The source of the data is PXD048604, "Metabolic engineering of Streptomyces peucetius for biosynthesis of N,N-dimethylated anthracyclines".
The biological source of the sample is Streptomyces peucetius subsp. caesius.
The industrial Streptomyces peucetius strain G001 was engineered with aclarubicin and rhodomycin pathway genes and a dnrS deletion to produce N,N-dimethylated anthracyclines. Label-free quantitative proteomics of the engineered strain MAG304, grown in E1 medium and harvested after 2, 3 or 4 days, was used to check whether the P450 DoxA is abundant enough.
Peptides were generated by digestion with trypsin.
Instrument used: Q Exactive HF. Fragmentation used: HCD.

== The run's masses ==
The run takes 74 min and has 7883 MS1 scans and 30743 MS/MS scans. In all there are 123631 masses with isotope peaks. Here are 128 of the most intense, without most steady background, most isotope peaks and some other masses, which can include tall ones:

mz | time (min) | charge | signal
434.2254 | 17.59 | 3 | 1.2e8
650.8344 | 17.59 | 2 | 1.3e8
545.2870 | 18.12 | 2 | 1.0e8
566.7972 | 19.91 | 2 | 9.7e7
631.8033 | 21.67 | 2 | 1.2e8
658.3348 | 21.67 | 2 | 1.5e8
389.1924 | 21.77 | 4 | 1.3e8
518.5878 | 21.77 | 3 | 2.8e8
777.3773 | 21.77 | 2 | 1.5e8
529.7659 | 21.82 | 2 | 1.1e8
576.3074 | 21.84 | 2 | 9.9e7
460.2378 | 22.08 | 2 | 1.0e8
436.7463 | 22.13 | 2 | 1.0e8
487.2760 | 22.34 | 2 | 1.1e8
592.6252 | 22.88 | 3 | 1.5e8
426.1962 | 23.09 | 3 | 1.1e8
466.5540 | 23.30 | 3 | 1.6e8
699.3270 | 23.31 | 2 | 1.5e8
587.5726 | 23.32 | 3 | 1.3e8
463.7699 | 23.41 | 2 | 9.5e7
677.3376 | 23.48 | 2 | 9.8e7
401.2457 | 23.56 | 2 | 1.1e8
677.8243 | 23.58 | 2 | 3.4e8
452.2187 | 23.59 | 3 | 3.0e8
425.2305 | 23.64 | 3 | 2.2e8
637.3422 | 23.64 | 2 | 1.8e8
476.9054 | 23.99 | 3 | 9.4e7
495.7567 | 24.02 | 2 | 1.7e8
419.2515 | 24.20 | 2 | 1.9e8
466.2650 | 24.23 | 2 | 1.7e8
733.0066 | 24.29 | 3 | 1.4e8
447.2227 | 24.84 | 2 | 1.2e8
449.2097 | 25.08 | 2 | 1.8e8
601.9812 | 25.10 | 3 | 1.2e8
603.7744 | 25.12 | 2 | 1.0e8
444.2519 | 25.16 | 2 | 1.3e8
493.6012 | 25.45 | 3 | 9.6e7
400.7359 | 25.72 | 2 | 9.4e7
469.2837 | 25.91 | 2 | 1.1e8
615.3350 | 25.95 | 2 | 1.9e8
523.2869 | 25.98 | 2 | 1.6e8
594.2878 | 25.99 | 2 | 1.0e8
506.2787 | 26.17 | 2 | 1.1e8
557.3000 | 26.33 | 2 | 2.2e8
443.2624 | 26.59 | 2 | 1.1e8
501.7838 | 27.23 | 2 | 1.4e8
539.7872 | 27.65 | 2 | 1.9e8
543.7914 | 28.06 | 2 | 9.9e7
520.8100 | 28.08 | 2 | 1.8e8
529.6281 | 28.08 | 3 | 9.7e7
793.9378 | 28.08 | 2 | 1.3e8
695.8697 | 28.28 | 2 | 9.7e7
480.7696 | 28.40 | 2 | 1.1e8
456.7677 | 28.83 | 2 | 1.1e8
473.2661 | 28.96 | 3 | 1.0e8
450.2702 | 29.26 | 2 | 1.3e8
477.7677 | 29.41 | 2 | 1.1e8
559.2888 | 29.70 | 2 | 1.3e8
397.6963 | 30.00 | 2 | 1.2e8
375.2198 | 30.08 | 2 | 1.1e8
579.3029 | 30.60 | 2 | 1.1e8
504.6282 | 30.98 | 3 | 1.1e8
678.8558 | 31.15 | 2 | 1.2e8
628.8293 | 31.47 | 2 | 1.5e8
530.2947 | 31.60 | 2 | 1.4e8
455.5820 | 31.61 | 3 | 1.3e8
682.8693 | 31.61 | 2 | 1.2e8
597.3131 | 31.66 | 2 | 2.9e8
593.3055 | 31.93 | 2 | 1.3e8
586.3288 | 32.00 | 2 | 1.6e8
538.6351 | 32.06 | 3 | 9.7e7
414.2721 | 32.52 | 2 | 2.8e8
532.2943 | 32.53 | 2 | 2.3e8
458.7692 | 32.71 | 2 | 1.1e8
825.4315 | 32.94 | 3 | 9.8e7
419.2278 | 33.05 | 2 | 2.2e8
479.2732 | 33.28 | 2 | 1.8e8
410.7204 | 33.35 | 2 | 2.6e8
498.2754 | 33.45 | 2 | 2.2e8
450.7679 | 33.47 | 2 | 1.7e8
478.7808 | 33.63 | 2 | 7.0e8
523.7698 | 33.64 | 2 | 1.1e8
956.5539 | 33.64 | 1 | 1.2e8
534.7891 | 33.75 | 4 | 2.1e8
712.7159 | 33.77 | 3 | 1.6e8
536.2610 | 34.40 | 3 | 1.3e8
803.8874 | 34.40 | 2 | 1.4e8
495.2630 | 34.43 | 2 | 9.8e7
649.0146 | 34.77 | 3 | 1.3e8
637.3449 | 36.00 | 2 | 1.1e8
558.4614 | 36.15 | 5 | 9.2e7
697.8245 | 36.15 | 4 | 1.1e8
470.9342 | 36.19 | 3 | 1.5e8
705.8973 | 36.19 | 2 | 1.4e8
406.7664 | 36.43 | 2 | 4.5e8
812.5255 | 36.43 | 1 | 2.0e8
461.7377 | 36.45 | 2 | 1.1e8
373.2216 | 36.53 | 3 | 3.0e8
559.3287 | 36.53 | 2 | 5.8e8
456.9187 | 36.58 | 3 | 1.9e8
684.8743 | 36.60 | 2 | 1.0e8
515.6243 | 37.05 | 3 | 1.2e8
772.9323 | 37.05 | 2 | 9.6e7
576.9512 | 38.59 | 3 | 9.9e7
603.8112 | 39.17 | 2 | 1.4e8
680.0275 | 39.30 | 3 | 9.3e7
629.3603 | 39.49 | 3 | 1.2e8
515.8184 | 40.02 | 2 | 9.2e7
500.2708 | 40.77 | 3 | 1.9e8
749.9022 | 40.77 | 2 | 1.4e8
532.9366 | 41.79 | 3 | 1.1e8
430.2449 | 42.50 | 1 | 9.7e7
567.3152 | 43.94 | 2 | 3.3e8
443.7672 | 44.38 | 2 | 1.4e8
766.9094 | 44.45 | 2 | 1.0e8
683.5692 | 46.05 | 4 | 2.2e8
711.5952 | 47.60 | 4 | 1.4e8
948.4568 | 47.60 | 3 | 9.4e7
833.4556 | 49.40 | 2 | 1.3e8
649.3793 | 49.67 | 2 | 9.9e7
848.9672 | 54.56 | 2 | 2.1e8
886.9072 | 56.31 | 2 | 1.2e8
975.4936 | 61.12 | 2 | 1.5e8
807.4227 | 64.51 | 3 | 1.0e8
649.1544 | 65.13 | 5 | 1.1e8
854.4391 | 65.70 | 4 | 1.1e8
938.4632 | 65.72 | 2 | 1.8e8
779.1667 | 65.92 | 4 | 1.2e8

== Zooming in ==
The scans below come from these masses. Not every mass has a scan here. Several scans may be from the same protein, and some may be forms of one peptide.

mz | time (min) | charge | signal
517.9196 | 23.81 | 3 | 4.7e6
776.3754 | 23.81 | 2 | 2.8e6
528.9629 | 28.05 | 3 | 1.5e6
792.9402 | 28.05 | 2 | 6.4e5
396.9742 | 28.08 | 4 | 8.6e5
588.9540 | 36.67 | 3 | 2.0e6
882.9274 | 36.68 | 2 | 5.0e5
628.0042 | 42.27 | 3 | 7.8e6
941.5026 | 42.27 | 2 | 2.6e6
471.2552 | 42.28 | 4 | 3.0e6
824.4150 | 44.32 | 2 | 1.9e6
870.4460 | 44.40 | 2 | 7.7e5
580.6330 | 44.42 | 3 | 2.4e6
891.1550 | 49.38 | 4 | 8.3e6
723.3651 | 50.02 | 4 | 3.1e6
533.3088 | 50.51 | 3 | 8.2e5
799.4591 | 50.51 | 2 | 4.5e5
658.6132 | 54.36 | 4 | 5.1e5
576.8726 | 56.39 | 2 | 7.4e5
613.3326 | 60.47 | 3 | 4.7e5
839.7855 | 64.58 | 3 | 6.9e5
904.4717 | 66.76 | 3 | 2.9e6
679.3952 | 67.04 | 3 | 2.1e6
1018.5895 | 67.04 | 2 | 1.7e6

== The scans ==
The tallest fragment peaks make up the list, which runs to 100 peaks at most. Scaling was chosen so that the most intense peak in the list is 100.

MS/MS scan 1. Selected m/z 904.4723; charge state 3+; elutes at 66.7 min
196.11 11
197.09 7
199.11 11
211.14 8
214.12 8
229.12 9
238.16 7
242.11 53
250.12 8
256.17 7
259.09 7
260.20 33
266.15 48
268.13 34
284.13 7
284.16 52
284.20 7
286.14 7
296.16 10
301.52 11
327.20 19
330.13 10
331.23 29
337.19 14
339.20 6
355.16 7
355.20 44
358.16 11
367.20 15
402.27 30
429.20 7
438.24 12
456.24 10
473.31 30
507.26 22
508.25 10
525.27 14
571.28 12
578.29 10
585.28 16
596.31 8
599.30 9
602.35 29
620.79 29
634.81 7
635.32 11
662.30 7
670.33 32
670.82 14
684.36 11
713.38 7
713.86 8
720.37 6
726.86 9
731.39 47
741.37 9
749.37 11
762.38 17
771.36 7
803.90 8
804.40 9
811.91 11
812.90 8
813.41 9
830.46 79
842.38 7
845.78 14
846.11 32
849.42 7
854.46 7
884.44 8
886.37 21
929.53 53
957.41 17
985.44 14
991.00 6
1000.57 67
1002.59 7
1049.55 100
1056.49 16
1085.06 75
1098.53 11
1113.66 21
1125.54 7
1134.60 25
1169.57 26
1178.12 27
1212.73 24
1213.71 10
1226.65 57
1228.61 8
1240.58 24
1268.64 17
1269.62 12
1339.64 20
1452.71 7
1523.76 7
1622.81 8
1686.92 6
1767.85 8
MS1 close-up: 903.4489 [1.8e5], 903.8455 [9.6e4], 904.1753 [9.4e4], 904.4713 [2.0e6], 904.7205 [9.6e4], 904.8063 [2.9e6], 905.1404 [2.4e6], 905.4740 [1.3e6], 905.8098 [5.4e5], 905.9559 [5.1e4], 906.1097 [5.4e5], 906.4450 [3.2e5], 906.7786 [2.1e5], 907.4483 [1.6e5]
Peptide: ASTPSVAPC(cam)ERVEDVLAVVEEAAALK, probability 99%
Peak annotations: y2 at 260.20 | y3 at 331.23 | y4 at 402.27 | y5 at 473.31 | y6 at 602.35 | y7 at 731.39 | y8 at 830.46 | y9 at 929.53 | y10 at 1000.57 | y11 at 1113.66 | y12 at 1212.73 | y19++ at 1049.55 | y20++ at 1085.06 | y21++ at 1134.60 | y22++ at 1178.12 | y23++ at 1226.65 | y7-H2O at 713.38 | y24-NH3++ at 1268.64 | b3-H2O at 242.11 | b6-H2O at 525.27 | b7-H2O at 596.31 | internal TP at 199.11 | internal AAA at 214.12 | internal VE at 229.12 | internal AAL at 256.17 | internal EE at 259.09 | internal PSV-H2O at 266.15 | internal STP-H2O at 268.13 | internal PSV at 284.16 | internal VLA at 284.20 | internal STP at 286.14 | internal AAAL at 327.20 | internal EEA at 330.13 | internal PSVA at 355.20 | internal VEE at 358.16 | internal VEEA at 429.20

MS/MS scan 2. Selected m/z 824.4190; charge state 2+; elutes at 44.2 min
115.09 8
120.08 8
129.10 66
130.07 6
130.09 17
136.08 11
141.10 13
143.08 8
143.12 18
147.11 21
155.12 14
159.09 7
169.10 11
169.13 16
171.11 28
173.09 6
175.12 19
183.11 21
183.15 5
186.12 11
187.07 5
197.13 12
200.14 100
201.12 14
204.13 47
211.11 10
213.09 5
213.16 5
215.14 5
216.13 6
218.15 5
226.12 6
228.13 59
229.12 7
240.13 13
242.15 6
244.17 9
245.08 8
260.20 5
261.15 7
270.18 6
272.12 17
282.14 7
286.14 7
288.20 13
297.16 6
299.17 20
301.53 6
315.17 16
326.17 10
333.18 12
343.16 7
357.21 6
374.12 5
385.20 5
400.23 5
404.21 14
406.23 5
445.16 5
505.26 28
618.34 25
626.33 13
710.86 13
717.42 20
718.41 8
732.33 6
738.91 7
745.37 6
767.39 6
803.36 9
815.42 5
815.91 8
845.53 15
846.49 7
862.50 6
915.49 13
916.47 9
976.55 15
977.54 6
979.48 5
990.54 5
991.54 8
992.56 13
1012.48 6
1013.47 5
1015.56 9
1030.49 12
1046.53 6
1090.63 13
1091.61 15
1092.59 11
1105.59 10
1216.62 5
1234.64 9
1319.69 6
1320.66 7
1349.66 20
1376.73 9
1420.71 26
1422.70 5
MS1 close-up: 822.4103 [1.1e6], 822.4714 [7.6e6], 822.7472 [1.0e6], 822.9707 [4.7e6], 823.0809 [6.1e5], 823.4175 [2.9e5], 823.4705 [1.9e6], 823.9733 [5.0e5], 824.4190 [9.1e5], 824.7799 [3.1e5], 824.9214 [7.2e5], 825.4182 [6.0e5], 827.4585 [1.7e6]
Peptide: NLADEEMKVITAEGK, probability 99%
Peak annotations: y1 at 147.11 | y2 at 204.13 | y3 at 333.18 | y4 at 404.21 | y5 at 505.26 | y6 at 618.34 | y7 at 717.42 | y9 at 976.55 | y10 at 1105.59 | y11 at 1234.64 | y12 at 1349.66 | y13 at 1420.71 | y13++ at 710.86 | y14++ at 767.39 | b2 at 228.13 | b3 at 299.17 | b9 at 1030.49 | y1-H2O at 129.10 | y1-NH3 at 130.09 | y2-H2O at 186.12 | y3-H2O at 315.17 | y11-H2O at 1216.62 | b2-NH3 at 211.11 | b3-NH3 at 282.14 | b9-H2O at 1012.48 | b9-NH3 at 1013.47 | a2 at 200.14 | p-H2O++ at 815.42 | p-NH3++ at 815.91 | internal TA at 173.09 | internal AD at 187.07 | internal IT-H2O at 197.13 | internal VI at 213.16 | internal IT at 215.14 | internal DE at 245.08 | internal DEE at 374.12 | internal ADEE at 445.16

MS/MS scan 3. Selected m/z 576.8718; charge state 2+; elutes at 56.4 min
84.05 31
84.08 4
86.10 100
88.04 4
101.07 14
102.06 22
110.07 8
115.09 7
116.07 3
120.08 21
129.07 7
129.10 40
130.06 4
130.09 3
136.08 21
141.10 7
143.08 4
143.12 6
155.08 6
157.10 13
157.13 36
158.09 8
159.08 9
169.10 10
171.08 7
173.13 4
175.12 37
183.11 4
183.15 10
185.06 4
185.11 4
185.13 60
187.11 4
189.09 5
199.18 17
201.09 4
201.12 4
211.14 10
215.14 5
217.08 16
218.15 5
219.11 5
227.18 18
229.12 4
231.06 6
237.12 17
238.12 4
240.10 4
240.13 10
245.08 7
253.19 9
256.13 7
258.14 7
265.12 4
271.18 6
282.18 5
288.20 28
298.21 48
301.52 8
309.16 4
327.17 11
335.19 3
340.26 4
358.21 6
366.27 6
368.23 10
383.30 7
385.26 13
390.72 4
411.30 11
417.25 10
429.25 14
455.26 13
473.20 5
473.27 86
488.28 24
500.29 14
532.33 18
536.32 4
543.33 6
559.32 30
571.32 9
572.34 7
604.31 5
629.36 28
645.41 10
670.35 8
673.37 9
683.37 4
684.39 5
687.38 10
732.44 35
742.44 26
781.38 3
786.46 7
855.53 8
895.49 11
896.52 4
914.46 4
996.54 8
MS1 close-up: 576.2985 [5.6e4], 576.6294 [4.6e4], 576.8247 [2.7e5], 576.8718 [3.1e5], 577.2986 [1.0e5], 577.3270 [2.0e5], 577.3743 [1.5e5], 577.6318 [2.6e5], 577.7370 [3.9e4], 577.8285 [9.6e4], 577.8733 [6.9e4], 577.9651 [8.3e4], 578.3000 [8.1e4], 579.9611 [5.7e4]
Peptide: ALLLLGVPGTAK, probability 99%
Source protein: AAA family ATPase (OGH68_22335, A0ABY6ICJ8)
Peak annotations: y2 at 218.15 | y5 at 473.27 | y6 at 572.34 | y7 at 629.36 | y8 at 742.44 | y9 at 855.53 | b2 at 185.13 | b3 at 298.21 | b4 at 411.30 | y1-H2O at 129.10 | y1-NH3 at 130.09 | y2-NH3 at 201.12 | y5-H2O at 455.26 | a2 at 157.13 | a4 at 383.30 | internal PGT-H2O at 238.12 | internal PGT at 256.13 | internal PGTA at 327.17 | internal LLL at 340.26 | immonium K-NH3 at 84.08 | immonium L/I at 86.10
Further peaks fit a co-eluting peptide: APLFAALDDEQAAELR/3 at m/z 577.30, with b2 at 169.10 | y1 at 175.12 | b3 at 282.18 | y2 at 288.20 | y3 at 417.25 | b4 at 429.25 | y4 at 488.28 | b5 at 500.29 | y5 at 559.32 | b6 at 571.32 | y6 at 687.38

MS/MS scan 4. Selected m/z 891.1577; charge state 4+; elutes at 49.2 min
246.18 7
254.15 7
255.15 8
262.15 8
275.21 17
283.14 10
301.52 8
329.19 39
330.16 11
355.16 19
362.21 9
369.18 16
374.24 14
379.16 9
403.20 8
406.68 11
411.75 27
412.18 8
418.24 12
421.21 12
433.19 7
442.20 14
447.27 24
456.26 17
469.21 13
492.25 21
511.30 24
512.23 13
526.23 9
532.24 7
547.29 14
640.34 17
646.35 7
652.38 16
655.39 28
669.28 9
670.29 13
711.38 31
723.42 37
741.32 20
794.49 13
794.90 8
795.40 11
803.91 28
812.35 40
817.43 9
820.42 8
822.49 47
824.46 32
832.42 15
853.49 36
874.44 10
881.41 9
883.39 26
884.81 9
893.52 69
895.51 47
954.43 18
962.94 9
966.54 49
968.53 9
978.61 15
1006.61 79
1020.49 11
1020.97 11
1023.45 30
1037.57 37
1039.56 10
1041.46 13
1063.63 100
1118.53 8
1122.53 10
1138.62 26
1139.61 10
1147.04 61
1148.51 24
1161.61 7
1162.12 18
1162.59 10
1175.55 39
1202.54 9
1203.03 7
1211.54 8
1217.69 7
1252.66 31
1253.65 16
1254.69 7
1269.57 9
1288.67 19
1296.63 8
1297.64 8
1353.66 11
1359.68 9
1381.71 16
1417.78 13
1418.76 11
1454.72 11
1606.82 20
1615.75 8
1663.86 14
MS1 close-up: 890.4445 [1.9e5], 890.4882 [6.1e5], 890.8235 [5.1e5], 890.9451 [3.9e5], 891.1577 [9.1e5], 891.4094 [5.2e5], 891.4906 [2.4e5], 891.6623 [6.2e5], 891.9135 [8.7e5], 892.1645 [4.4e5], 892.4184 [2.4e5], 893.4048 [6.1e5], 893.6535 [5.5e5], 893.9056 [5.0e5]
Peptide: STHAGSEAAAASVEPGVDYFC(cam)TGPC(cam)WPTPTKPGR, probability 90%
Peak annotations: y3 at 329.19 | y6 at 655.39 | y8 at 853.49 | y9 at 1039.56 | y11 at 1296.63 | y12 at 1353.66 | y13 at 1454.72 | y15++ at 881.41 | y16++ at 962.94 | y20++ at 1147.04 | y21++ at 1211.54 | b7 at 670.29 | b8 at 741.32 | b9 at 812.35 | b9++ at 406.68 | b10 at 883.39 | b10++ at 442.20 | b11 at 954.43 | b12 at 1041.46 | b14 at 1269.57 | y8-H2O++ at 418.24 | y21-H2O++ at 1202.54 | y21-NH3++ at 1203.03 | b10-H2O++ at 433.19 | b12-H2O at 1023.45 | b12-H2O++ at 512.23 | b13-H2O at 1122.53 | internal PGV at 254.15 | internal PGVD at 369.18 | internal PGVDY at 532.24 | y11 iso1 at 1297.64
Further peaks fit a co-eluting peptide: RIGEPVAVALGPGAENTAAALAEHGAVK/3 at m/z 890.49, with y2 at 246.18 | y4 at 374.24 | b4 at 456.26 | y6 at 640.34 | b6 at 652.38 | y7 at 711.38 | b8 at 822.49 | y8 at 824.46 | b9 at 893.52 | y10 at 966.54 | b10 at 1006.61 | y11 at 1037.57 | b11 at 1063.63 | y12 at 1138.62 | b13 at 1217.69 | y13 at 1252.66 | b15 at 1417.78 | y17 at 1606.82

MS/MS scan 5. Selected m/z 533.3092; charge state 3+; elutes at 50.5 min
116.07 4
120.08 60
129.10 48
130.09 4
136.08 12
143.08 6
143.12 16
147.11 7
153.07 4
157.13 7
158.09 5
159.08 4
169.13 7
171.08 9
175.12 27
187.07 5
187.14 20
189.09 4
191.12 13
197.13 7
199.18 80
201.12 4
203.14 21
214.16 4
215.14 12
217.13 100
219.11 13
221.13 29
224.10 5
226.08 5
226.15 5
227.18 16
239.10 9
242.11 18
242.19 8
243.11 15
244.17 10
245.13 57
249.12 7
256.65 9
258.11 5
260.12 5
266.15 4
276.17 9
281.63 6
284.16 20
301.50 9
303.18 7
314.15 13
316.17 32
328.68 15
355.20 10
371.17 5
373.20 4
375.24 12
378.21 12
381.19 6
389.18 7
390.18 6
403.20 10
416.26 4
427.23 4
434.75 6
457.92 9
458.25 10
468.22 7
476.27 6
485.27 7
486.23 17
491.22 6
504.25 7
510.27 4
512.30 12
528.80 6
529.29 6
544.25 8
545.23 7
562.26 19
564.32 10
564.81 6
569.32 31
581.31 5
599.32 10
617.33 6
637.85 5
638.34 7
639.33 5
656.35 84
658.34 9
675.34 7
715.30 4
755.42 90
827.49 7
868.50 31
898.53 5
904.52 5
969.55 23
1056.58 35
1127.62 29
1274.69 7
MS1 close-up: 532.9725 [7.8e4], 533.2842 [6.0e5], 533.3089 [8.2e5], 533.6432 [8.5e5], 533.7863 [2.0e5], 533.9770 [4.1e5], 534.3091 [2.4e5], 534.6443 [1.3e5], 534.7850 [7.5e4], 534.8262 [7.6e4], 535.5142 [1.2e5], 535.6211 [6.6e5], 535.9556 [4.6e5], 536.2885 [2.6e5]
Peptide: IIPFASTIVSGHVTR, probability 99%
Peak annotations: y1 at 175.12 | y2 at 276.17 | y4 at 512.30 | y4++ at 256.65 | y5 at 569.32 | y6 at 656.35 | y6++ at 328.68 | y7 at 755.42 | y7++ at 378.21 | y8 at 868.50 | y8++ at 434.75 | y9 at 969.55 | y9++ at 485.27 | y10 at 1056.58 | y10++ at 528.80 | y11 at 1127.62 | y12 at 1274.69 | y12++ at 637.85 | y13+++ at 457.92 | b2 at 227.18 | y1-NH3 at 158.09 | y6-H2O at 638.34 | y6-NH3 at 639.33 | y9-H2O++ at 476.27 | a2 at 199.18 | internal AS at 159.08 | internal ST-H2O at 171.08 | internal TI-CO at 187.14 | internal ST at 189.09 | internal FA-CO at 191.12 | internal TI-H2O at 197.13 | internal VT at 201.12 | internal TI at 215.14 | internal PF-CO at 217.13 | internal FA at 219.11 | internal AST-H2O at 242.11 | internal PF at 245.13 | internal AST at 260.12 | internal PFA at 316.17 | internal VSGH at 381.19 | internal PFAS at 403.20 | internal PFAST at 504.25 | internal PFASTI at 617.33 | immonium F at 120.08 | y13+++ iso1 at 458.25 | y10++ iso1 at 529.29

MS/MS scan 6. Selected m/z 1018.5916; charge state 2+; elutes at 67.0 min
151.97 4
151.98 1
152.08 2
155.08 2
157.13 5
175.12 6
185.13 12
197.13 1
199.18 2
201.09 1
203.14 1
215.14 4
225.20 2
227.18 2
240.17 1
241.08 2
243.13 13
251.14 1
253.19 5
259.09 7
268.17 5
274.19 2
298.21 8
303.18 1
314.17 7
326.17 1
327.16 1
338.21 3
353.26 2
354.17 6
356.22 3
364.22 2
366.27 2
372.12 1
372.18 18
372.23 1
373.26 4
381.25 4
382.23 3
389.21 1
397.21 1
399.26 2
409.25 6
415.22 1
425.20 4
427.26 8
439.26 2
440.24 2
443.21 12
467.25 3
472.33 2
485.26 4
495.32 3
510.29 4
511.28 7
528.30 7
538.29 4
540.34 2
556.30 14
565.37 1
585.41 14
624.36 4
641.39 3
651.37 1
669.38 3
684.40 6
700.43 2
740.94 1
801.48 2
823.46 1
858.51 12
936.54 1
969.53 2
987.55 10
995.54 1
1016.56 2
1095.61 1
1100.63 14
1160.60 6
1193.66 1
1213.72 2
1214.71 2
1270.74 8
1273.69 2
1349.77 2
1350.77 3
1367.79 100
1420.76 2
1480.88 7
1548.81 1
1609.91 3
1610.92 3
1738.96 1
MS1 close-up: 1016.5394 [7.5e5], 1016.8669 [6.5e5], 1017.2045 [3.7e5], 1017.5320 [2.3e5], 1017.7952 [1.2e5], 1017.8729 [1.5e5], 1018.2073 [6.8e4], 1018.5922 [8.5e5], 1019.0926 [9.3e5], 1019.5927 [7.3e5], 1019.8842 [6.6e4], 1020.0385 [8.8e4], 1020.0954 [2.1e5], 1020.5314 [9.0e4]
Peptide: LALEELPGLLEGTDLVVVR, probability 99%
Peak annotations: y1 at 175.12 | y2 at 274.19 | y3 at 373.26 | y4 at 472.33 | y5 at 585.41 | y6 at 700.43 | y7 at 801.48 | y8 at 858.51 | y9 at 987.55 | y10 at 1100.63 | y11 at 1213.72 | y12 at 1270.74 | y13 at 1367.79 | y13++ at 684.40 | y14 at 1480.88 | y14++ at 740.94 | y15 at 1609.91 | y16 at 1738.96 | b2 at 185.13 | b3 at 298.21 | b4 at 427.26 | b5 at 556.30 | b6 at 669.38 | b8 at 823.46 | b9 at 936.54 | y9-H2O at 969.53 | y13-H2O at 1349.77 | y13-NH3 at 1350.77 | b4-H2O at 409.25 | b5-H2O at 538.29 | b6-H2O at 651.37 | a2 at 157.13 | a4 at 399.26 | a5 at 528.30 | a6 at 641.39 | internal PG at 155.08 | internal LL-CO at 199.18 | internal LE-CO at 215.14 | internal LL at 227.18 | internal EE-H2O at 241.08 | internal LE at 243.13 | internal EE at 259.09 | internal LPG at 268.17 | internal ALE at 314.17 | internal LLE-H2O at 338.21 | internal LEE-H2O at 354.17 | internal LLE at 356.22 | internal LEE at 372.18 | internal LPGL at 381.25 | internal ELPG at 397.21 | internal ALEE at 443.21 | internal LEEL at 485.26 | internal PGLLE at 510.29 | y15 iso1 at 1610.92

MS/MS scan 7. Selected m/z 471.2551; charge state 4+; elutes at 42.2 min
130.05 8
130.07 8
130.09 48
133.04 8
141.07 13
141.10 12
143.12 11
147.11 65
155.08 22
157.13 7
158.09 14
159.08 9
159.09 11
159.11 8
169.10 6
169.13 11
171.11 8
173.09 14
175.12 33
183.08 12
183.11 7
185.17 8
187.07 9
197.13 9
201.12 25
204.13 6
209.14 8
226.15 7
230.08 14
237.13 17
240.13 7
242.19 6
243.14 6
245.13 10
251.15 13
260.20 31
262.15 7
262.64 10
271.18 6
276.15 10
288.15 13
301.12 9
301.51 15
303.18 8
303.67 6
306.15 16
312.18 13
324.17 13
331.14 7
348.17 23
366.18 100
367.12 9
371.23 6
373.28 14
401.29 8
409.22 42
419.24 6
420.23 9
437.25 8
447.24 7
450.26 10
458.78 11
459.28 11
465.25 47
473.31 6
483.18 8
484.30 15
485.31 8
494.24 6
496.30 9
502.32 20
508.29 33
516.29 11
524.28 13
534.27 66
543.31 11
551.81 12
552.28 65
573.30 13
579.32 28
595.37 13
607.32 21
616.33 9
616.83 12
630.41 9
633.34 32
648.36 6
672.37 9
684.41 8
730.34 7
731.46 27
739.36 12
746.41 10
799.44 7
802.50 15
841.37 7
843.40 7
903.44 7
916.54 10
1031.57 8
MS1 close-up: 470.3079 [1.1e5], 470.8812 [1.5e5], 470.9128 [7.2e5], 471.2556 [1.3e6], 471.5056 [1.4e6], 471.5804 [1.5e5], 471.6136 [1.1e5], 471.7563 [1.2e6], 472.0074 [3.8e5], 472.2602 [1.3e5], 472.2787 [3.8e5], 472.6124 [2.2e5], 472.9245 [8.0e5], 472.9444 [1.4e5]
Peptide: DLHVSVEADNATKEILK, probability 99%
Peak annotations: y1 at 147.11 | y2 at 260.20 | y3 at 373.28 | y4 at 502.32 | y5 at 630.41 | y6 at 731.46 | y7 at 802.50 | y8 at 916.54 | y8++ at 458.78 | y9 at 1031.57 | y9++ at 516.29 | y10++ at 551.81 | y11++ at 616.33 | b3 at 366.18 | b4 at 465.25 | b5 at 552.28 | y1-NH3 at 130.09 | y2-H2O at 242.19 | y8-NH3++ at 450.26 | y11-H2O++ at 607.32 | b3-H2O at 348.17 | b4-H2O at 447.24 | b5-H2O at 534.27 | b6-H2O at 633.34 | a2 at 201.12 | a5 at 524.28 | internal AT-H2O at 155.08 | internal AD-CO at 159.08 | internal AT at 173.09 | internal AD at 187.07 | internal HV-CO at 209.14 | internal DN at 230.08 | internal HV at 237.13 | internal EI at 243.14 | internal LH at 251.15 | internal HVS-H2O at 306.15 | internal HVS at 324.17 | internal KEI at 371.23 | y8++ iso1 at 459.28 | y11++ iso1 at 616.83

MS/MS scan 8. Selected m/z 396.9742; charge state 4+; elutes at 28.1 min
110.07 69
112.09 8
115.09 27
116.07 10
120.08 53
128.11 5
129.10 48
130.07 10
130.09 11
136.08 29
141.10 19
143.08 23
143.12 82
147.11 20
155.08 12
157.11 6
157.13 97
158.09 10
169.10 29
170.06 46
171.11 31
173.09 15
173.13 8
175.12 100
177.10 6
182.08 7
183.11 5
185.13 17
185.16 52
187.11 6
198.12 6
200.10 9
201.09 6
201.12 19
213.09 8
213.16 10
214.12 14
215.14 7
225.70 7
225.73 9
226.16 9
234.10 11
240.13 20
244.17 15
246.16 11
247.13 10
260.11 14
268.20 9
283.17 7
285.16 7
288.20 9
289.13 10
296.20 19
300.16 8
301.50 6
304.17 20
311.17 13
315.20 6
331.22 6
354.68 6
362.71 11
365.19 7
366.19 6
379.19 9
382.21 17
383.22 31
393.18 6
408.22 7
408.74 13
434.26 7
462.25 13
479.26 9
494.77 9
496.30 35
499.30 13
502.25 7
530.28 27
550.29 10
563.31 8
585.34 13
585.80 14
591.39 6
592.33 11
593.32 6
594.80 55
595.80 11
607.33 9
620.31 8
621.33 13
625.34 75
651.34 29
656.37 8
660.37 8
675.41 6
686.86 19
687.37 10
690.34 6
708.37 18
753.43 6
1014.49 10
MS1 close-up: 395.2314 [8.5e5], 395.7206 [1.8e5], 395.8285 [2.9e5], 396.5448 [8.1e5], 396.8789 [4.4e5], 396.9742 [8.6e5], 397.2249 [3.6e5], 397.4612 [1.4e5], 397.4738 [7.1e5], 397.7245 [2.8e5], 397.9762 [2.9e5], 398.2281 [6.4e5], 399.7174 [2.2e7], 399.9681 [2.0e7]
Peptide: VIAIENERIEKDR, probability 99%
Peak annotations: y1 at 175.12 | y5 at 660.37 | y6++ at 408.74 | y8++ at 530.28 | y9++ at 594.80 | y10++ at 651.34 | y11++ at 686.86 | b2 at 213.16 | y1-H2O at 157.11 | y1-NH3 at 158.09 | y9-H2O++ at 585.80 | a2 at 185.16 | immonium R-NH3 at 112.09

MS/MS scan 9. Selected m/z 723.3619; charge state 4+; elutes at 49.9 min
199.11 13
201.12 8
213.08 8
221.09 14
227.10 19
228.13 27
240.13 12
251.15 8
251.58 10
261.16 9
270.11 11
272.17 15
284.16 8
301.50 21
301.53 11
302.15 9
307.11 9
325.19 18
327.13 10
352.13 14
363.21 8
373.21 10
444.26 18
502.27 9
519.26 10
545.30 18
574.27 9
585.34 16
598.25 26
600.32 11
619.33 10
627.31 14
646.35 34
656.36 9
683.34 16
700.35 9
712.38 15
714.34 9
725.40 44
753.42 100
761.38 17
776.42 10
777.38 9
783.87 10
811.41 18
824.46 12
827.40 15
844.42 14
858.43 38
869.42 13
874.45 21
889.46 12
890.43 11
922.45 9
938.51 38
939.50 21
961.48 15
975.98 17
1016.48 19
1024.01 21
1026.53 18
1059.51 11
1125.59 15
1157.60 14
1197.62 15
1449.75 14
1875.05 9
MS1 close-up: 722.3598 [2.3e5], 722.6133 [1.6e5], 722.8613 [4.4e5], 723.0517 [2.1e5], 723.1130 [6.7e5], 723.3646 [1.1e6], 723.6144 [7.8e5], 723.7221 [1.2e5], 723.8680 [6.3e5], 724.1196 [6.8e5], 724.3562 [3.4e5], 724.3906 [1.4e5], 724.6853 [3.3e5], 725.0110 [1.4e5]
Peptide: YGMIFVNLDQRDHQLAEPDTTATPR isolated at M+2, probability 70% or YGMIFVN(deam)LDQRDHQLAEPDTTATPR isolated at M+1, probability 15%
Either deamidation, or the instrument picked a heavier isotope.
Source protein: (2Fe-2S)-binding protein (OGH68_19565, A0ABY6IBW4)
Peak annotations (best match): y2 at 272.17 | y4 at 444.26 | y5 at 545.30 | y6 at 646.35 | y7 at 761.38 | y8 at 858.43 | b2 at 221.09 | b3 at 352.13

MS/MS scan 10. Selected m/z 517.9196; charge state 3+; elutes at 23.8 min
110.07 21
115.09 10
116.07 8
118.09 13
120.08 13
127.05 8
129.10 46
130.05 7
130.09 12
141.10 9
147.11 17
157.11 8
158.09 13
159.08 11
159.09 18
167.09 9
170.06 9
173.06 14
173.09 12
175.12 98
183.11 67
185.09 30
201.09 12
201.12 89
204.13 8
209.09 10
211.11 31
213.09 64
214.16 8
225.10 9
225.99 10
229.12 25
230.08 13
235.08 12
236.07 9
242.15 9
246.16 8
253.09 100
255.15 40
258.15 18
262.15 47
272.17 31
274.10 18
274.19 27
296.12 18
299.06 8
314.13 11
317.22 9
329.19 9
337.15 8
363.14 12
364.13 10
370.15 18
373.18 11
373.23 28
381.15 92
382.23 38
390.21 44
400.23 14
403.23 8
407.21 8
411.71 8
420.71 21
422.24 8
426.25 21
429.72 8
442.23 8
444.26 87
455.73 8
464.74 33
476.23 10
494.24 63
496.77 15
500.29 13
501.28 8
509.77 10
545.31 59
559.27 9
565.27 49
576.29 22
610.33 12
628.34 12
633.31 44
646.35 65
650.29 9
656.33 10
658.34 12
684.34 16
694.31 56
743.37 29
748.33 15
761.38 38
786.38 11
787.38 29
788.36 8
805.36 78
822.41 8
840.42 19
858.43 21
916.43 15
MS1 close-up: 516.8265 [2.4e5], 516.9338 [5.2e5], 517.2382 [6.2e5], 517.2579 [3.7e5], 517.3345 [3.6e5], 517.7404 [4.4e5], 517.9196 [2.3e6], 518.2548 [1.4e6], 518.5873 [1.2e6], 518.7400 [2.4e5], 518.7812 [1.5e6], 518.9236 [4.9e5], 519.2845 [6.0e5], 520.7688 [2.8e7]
Peptide: DHQLAEPDTTATPR, probability 99%
Source protein: (2Fe-2S)-binding protein (OGH68_19565, A0ABY6IBW4)
Peak annotations: y1 at 175.12 | y2 at 272.17 | y4 at 444.26 | y5 at 545.31 | y6 at 646.35 | y7 at 761.38 | y8 at 858.43 | y8++ at 429.72 | b2 at 253.09 | b2++ at 127.05 | b3 at 381.15 | b4 at 494.24 | b5 at 565.27 | b6 at 694.31 | y1-H2O at 157.11 | y1-NH3 at 158.09 | y2-NH3 at 255.15 | y4-H2O at 426.25 | y6-H2O at 628.34 | y7-H2O at 743.37 | y8-H2O at 840.42 | y8-H2O++ at 420.71 | b2-H2O at 235.08 | b3-H2O at 363.14 | b3-NH3 at 364.13 | b4-H2O at 476.23 | a2 at 225.10 | internal TA at 173.09 | internal PD-CO at 185.09 | internal AE at 201.09 | internal PD at 213.09 | internal QL-CO at 214.16 | internal QL at 242.15 | internal PDT-H2O at 296.12 | internal PDT at 314.13 | internal QLAE at 442.23 | immonium H at 110.07

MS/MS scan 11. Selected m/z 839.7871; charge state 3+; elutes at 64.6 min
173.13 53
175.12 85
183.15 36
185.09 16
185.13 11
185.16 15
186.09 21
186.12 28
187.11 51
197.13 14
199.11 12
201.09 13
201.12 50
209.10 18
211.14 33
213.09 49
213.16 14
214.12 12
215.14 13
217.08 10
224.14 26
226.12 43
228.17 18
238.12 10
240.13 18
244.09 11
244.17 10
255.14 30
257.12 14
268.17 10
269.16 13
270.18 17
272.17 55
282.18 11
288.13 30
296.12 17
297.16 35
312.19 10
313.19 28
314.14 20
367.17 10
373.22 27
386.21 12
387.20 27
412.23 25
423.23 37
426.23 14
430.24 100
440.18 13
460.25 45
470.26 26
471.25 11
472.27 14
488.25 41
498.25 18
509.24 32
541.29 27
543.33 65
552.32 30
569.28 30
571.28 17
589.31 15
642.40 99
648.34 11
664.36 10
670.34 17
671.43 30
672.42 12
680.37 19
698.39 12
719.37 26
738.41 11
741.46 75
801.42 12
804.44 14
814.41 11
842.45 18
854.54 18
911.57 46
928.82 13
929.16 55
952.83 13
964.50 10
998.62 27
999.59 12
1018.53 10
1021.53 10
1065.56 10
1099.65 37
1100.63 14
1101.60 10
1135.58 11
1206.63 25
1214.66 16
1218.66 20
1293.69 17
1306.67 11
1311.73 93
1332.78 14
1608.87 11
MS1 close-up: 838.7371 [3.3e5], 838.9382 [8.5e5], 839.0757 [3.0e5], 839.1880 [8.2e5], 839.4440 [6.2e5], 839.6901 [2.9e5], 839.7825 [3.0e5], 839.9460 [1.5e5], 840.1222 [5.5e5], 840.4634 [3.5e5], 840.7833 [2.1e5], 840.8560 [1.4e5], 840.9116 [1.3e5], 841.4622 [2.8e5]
Peptide: TVWTPLPDPGAAPDTSGLVVLGTPR, probability 99%
Peak annotations: y1 at 175.12 | y2 at 272.17 | y3 at 373.22 | y4 at 430.24 | y5 at 543.33 | y6 at 642.40 | y7 at 741.46 | y9 at 911.57 | y11 at 1099.65 | y13 at 1311.73 | y17++ at 804.44 | b2 at 201.12 | b3 at 387.20 | b4 at 488.25 | b6 at 698.39 | b11 at 1135.58 | b12 at 1206.63 | y2-NH3 at 255.14 | y4-H2O at 412.23 | y6-NH3++ at 313.19 | b6-H2O at 680.37 | a2 at 173.13 | internal PL-CO at 183.15 | internal PD-CO at 185.09 | internal LV-CO at 185.16 | internal TP at 199.11 | internal PL at 211.14 | internal PD at 213.09 | internal LV at 213.16 | internal DT at 217.08 | internal PGA at 226.12 | internal AAP at 240.13 | internal GLV at 270.18 | internal WT at 288.13 | internal PDT-H2O at 296.12 | internal PGAA at 297.16 | internal TPL at 312.19 | internal PDT at 314.14 | internal PLPD at 423.23 | internal PDPGAA at 509.24 | internal PDTSGL at 571.28
Further peaks fit a co-eluting peptide: VGGFHAPYPPARLEEEYLPGLDRVLDAVDR/4 at m/z 838.69, with b3 at 214.12 | y4 at 460.25 | b5 at 498.25 | b6 at 569.28

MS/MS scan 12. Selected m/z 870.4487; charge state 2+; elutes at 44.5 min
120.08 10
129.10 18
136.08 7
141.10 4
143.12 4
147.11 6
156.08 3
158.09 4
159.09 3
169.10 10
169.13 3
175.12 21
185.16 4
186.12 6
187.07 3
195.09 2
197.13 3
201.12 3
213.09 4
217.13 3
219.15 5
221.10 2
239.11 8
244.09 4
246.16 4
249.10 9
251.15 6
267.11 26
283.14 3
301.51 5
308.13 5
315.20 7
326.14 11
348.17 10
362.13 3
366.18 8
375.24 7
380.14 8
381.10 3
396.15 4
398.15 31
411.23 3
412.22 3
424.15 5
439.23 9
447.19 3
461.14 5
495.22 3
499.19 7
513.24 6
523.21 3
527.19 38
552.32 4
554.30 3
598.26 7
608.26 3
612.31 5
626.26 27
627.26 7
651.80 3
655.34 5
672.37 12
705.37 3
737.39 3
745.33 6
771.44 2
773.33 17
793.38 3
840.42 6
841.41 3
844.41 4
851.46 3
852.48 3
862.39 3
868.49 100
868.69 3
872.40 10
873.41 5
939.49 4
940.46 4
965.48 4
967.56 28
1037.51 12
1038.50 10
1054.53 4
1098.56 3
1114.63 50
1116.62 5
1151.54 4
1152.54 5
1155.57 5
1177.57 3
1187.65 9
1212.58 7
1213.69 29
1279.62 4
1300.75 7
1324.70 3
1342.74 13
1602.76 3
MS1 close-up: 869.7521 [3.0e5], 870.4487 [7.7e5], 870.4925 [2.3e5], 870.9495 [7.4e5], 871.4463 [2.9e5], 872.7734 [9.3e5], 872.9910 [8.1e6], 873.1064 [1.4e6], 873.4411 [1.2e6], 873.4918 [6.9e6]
Peptide: MEHEVFVPVPAETVR, probability 99%
Peak annotations: y1 at 175.12 | y3 at 375.24 | y6 at 672.37 | y7 at 771.44 | y8 at 868.49 | y9 at 967.56 | y10 at 1114.63 | y11 at 1213.69 | y12 at 1342.74 | b3 at 398.15 | b4 at 527.19 | b5 at 626.26 | b6 at 773.33 | b7 at 872.40 | y1-NH3 at 158.09 | y6-NH3 at 655.34 | y8-NH3 at 851.46 | b3-H2O at 380.14 | a4 at 499.19 | a5 at 598.26 | a6 at 745.33 | a7 at 844.41 | internal PA-CO at 141.10 | internal PA at 169.10 | internal VP-CO at 169.13 | internal VP at 197.13 | internal TV at 201.12 | internal EH-CO at 239.11 | internal EH-H2O at 249.10 | internal EH at 267.11 | internal HEV-H2O at 348.17 | internal HEV at 366.18 | internal EHE at 396.15 | internal EHEV at 495.22 | internal HEVF at 513.24 | immonium F at 120.08

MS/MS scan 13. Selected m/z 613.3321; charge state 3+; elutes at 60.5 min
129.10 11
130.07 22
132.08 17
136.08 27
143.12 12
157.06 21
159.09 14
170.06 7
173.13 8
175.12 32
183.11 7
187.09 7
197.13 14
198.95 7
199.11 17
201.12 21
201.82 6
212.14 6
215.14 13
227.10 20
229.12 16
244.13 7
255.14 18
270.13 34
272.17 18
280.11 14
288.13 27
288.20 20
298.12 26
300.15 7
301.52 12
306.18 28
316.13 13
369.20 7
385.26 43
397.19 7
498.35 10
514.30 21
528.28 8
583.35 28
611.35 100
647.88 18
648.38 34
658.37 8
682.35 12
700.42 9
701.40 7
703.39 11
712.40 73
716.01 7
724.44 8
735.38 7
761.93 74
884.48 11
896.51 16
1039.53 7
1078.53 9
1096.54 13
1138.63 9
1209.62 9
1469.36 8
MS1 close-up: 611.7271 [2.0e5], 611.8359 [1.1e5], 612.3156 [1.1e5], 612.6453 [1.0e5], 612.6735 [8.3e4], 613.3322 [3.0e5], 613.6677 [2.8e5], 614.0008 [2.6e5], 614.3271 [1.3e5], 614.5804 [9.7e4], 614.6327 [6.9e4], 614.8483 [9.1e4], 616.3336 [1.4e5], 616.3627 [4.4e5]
Peptide: EWVEELRATLPELPR, probability 99%
Peak annotations: y1 at 175.12 | y2 at 272.17 | y3 at 385.26 | y4 at 514.30 | y5 at 611.35 | y5++ at 306.18 | y10++ at 583.35 | y11++ at 647.88 | y12++ at 712.40 | y13++ at 761.93 | b2 at 316.13 | y2-NH3 at 255.14 | y12-H2O++ at 703.39 | b2-H2O at 298.12 | b3-H2O at 397.19 | b9-H2O at 1096.54 | b10-H2O at 1209.62 | a2 at 288.13 | internal TL-H2O at 197.13 | internal PE-CO at 199.11 | internal VE-CO at 201.12 | internal TL at 215.14 | internal PE at 227.10 | internal VE at 229.12 | internal EELR at 528.28 | immonium W at 159.09

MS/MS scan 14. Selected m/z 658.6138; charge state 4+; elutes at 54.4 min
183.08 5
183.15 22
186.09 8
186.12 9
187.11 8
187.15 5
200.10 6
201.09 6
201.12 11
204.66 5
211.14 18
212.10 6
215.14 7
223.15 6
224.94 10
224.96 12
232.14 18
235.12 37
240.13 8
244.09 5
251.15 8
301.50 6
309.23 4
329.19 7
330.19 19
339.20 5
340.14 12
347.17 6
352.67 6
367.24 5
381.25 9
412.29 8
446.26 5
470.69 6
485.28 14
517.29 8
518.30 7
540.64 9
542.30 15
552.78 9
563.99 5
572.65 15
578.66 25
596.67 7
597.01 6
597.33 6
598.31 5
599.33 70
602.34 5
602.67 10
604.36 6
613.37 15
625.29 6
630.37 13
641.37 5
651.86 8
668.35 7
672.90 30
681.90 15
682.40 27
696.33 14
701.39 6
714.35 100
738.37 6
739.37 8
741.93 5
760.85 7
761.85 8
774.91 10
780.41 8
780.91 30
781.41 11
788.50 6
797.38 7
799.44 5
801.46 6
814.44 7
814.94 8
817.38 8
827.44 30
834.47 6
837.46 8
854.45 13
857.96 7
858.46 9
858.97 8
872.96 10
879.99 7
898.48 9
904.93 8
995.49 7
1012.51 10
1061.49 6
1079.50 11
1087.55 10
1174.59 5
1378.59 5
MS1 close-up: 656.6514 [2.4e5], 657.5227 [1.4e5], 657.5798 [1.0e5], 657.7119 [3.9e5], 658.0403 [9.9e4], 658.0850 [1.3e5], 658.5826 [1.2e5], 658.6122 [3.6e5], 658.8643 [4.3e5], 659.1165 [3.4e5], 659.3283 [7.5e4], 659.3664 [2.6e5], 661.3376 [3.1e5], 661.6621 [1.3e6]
Peptide: HPLLGIPLRVEHWANALN(deam)GGPAAAR, probability 90%
Peak annotations: y5 at 485.28 | y6 at 542.30 | y7 at 599.33 | y8 at 714.35 | y9 at 827.44 | y10 at 898.48 | y11 at 1012.51 | b2 at 235.12 | b5 at 518.30 | b11++ at 613.37 | b12++ at 681.90 | b14+++ at 540.64 | b15+++ at 578.66 | b16+++ at 602.34 | y11-NH3 at 995.49 | b3-H2O at 330.19 | b11-H2O++ at 604.36 | b12-H2O++ at 672.90 | b14-H2O++ at 801.46 | b15-NH3++ at 858.97 | internal GGP at 212.10 | internal PAA at 240.13 | internal PLLG at 381.25 | b16+++ iso1 at 602.67

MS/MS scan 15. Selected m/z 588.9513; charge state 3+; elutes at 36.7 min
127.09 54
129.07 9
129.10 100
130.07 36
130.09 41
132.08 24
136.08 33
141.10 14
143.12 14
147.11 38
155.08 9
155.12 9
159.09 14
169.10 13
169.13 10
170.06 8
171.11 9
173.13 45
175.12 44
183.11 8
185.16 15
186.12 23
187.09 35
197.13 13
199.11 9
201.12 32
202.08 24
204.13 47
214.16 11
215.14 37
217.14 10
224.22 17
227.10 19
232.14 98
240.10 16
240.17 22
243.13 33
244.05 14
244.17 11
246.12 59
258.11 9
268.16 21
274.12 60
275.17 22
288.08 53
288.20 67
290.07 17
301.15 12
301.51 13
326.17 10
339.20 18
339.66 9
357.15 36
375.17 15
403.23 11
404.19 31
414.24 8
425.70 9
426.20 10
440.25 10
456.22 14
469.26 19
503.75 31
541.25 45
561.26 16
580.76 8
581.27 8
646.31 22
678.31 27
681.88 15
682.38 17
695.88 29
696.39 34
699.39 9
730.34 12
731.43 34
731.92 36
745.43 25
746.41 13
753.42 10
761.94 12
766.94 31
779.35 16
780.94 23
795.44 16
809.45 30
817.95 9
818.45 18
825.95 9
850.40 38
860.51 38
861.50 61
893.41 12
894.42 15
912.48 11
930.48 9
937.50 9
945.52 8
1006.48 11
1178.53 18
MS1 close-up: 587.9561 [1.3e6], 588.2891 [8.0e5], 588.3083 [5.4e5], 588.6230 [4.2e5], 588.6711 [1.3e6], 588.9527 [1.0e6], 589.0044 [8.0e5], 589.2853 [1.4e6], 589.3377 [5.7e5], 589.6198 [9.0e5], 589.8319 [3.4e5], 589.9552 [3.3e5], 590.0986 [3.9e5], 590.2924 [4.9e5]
Peptide: SWTVLGN(deam)GVATHHGDGR, probability 99%
Peak annotations: y1 at 175.12 | y2 at 232.14 | y4 at 404.19 | y5 at 541.25 | y6 at 678.31 | y6++ at 339.66 | y7 at 779.35 | y8 at 850.40 | y8++ at 425.70 | y10 at 1006.48 | y10++ at 503.75 | y11++ at 561.26 | y12 at 1178.53 | y13++ at 646.31 | b2 at 274.12 | b3 at 375.17 | y12-H2O++ at 580.76 | b3-H2O at 357.15 | b4-H2O at 456.22 | a2 at 246.12 | immonium W at 159.09 | y12-H2O++ iso1 at 581.27

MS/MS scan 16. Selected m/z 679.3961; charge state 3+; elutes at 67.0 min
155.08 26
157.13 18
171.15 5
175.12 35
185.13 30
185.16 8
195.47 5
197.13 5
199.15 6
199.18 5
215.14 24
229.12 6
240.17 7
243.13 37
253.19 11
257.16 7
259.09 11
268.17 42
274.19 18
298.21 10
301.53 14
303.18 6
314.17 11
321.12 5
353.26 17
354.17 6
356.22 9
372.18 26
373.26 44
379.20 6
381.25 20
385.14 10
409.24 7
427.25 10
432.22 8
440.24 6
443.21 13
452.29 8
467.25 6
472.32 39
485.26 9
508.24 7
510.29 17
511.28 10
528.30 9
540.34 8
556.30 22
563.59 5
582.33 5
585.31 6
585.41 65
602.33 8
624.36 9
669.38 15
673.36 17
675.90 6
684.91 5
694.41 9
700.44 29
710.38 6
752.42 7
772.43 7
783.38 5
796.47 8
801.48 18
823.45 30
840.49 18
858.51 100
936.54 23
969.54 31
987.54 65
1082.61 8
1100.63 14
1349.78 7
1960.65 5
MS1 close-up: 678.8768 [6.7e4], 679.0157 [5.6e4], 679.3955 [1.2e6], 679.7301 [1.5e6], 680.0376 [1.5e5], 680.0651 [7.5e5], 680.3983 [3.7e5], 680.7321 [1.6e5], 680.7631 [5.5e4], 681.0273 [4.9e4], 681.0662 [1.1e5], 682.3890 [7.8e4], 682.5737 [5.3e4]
The same neutral mass as scan 6, in a different charge state and at about the same time. The peaks in common include scan 6's y3, y4, y5, y6, y7, y8, y9 and y10.
Peptide: LALEELPGLLEGTDLVVVR, probability 99%
Peak annotations: y1 at 175.12 | y2 at 274.19 | y3 at 373.26 | y4 at 472.32 | y5 at 585.41 | y6 at 700.44 | y7 at 801.48 | y8 at 858.51 | y9 at 987.54 | y10 at 1100.63 | b2 at 185.13 | b3 at 298.21 | b4 at 427.25 | b5 at 556.30 | b6 at 669.38 | b8 at 823.45 | b9 at 936.54 | y2-NH3 at 257.16 | y8-H2O at 840.49 | y9-H2O at 969.54 | y13-H2O at 1349.78 | b4-H2O at 409.24 | a2 at 157.13 | a5 at 528.30 | internal PG at 155.08 | internal VV-CO at 171.15 | internal VV at 199.15 | internal LE-CO at 215.14 | internal DL at 229.12 | internal LE at 243.13 | internal EE at 259.09 | internal LPG at 268.17 | internal ALE at 314.17 | internal LEE-H2O at 354.17 | internal LEE at 372.18 | internal LPGL at 381.25 | internal ALEE at 443.21 | internal LEEL at 485.26 | internal PGLLE at 510.29
Further peaks fit a co-eluting peptide: VLGFAQFIGSPFVAAVEQR/3 at m/z 679.37, with y2 at 303.18 | y3 at 432.22 | y5 at 602.33 | y6 at 673.36 | y7 at 772.43

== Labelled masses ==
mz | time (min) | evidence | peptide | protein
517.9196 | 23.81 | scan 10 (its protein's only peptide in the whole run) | DHQLAEPDTTATPR | (2Fe-2S)-binding protein (A0ABY6IBW4) (rests on one peptide)
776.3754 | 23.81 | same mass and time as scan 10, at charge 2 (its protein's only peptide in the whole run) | DHQLAEPDTTATPR | (2Fe-2S)-binding protein (A0ABY6IBW4) (rests on one peptide)
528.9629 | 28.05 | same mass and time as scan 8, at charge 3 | VIAIENERIEKDR | -
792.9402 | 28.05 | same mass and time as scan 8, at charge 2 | VIAIENERIEKDR | -
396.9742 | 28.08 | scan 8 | VIAIENERIEKDR | -
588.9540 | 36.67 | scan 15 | SWTVLGN(deam)GVATHHGDGR | -
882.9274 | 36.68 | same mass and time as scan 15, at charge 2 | SWTVLGN(deam)GVATHHGDGR | -
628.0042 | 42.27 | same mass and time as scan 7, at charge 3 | DLHVSVEADNATKEILK | -
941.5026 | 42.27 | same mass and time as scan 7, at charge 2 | DLHVSVEADNATKEILK | -
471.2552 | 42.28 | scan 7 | DLHVSVEADNATKEILK | -
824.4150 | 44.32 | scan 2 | NLADEEMKVITAEGK | -
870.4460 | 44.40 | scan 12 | MEHEVFVPVPAETVR | -
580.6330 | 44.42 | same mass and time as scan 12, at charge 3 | MEHEVFVPVPAETVR | -
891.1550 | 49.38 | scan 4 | STHAGSEAAAASVEPGVDYFC(cam)TGPC(cam)WPTPTKPGR | -
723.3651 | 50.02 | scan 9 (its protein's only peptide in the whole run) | YGMIFVNLDQRDHQLAEPDTTATPR isolated at M+2 (uncertain) | (2Fe-2S)-binding protein (A0ABY6IBW4) (rests on one peptide)
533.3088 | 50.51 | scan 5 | IIPFASTIVSGHVTR | -
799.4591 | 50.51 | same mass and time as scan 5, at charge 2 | IIPFASTIVSGHVTR | -
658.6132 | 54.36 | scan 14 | HPLLGIPLRVEHWANALN(deam)GGPAAAR | -
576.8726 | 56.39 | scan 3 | ALLLLGVPGTAK | AAA family ATPase (A0ABY6ICJ8)
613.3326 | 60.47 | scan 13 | EWVEELRATLPELPR | -
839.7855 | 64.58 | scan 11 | TVWTPLPDPGAAPDTSGLVVLGTPR | -
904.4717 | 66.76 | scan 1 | ASTPSVAPC(cam)ERVEDVLAVVEEAAALK | -
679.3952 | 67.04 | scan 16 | LALEELPGLLEGTDLVVVR | -
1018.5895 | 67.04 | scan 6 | LALEELPGLLEGTDLVVVR | -

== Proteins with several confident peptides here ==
- Scans 9 and 10: 2 peptides of (2Fe-2S)-binding protein (OGH68_19565, A0ABY6IBW4). These scans cover residues 79-103 of its 105 residues.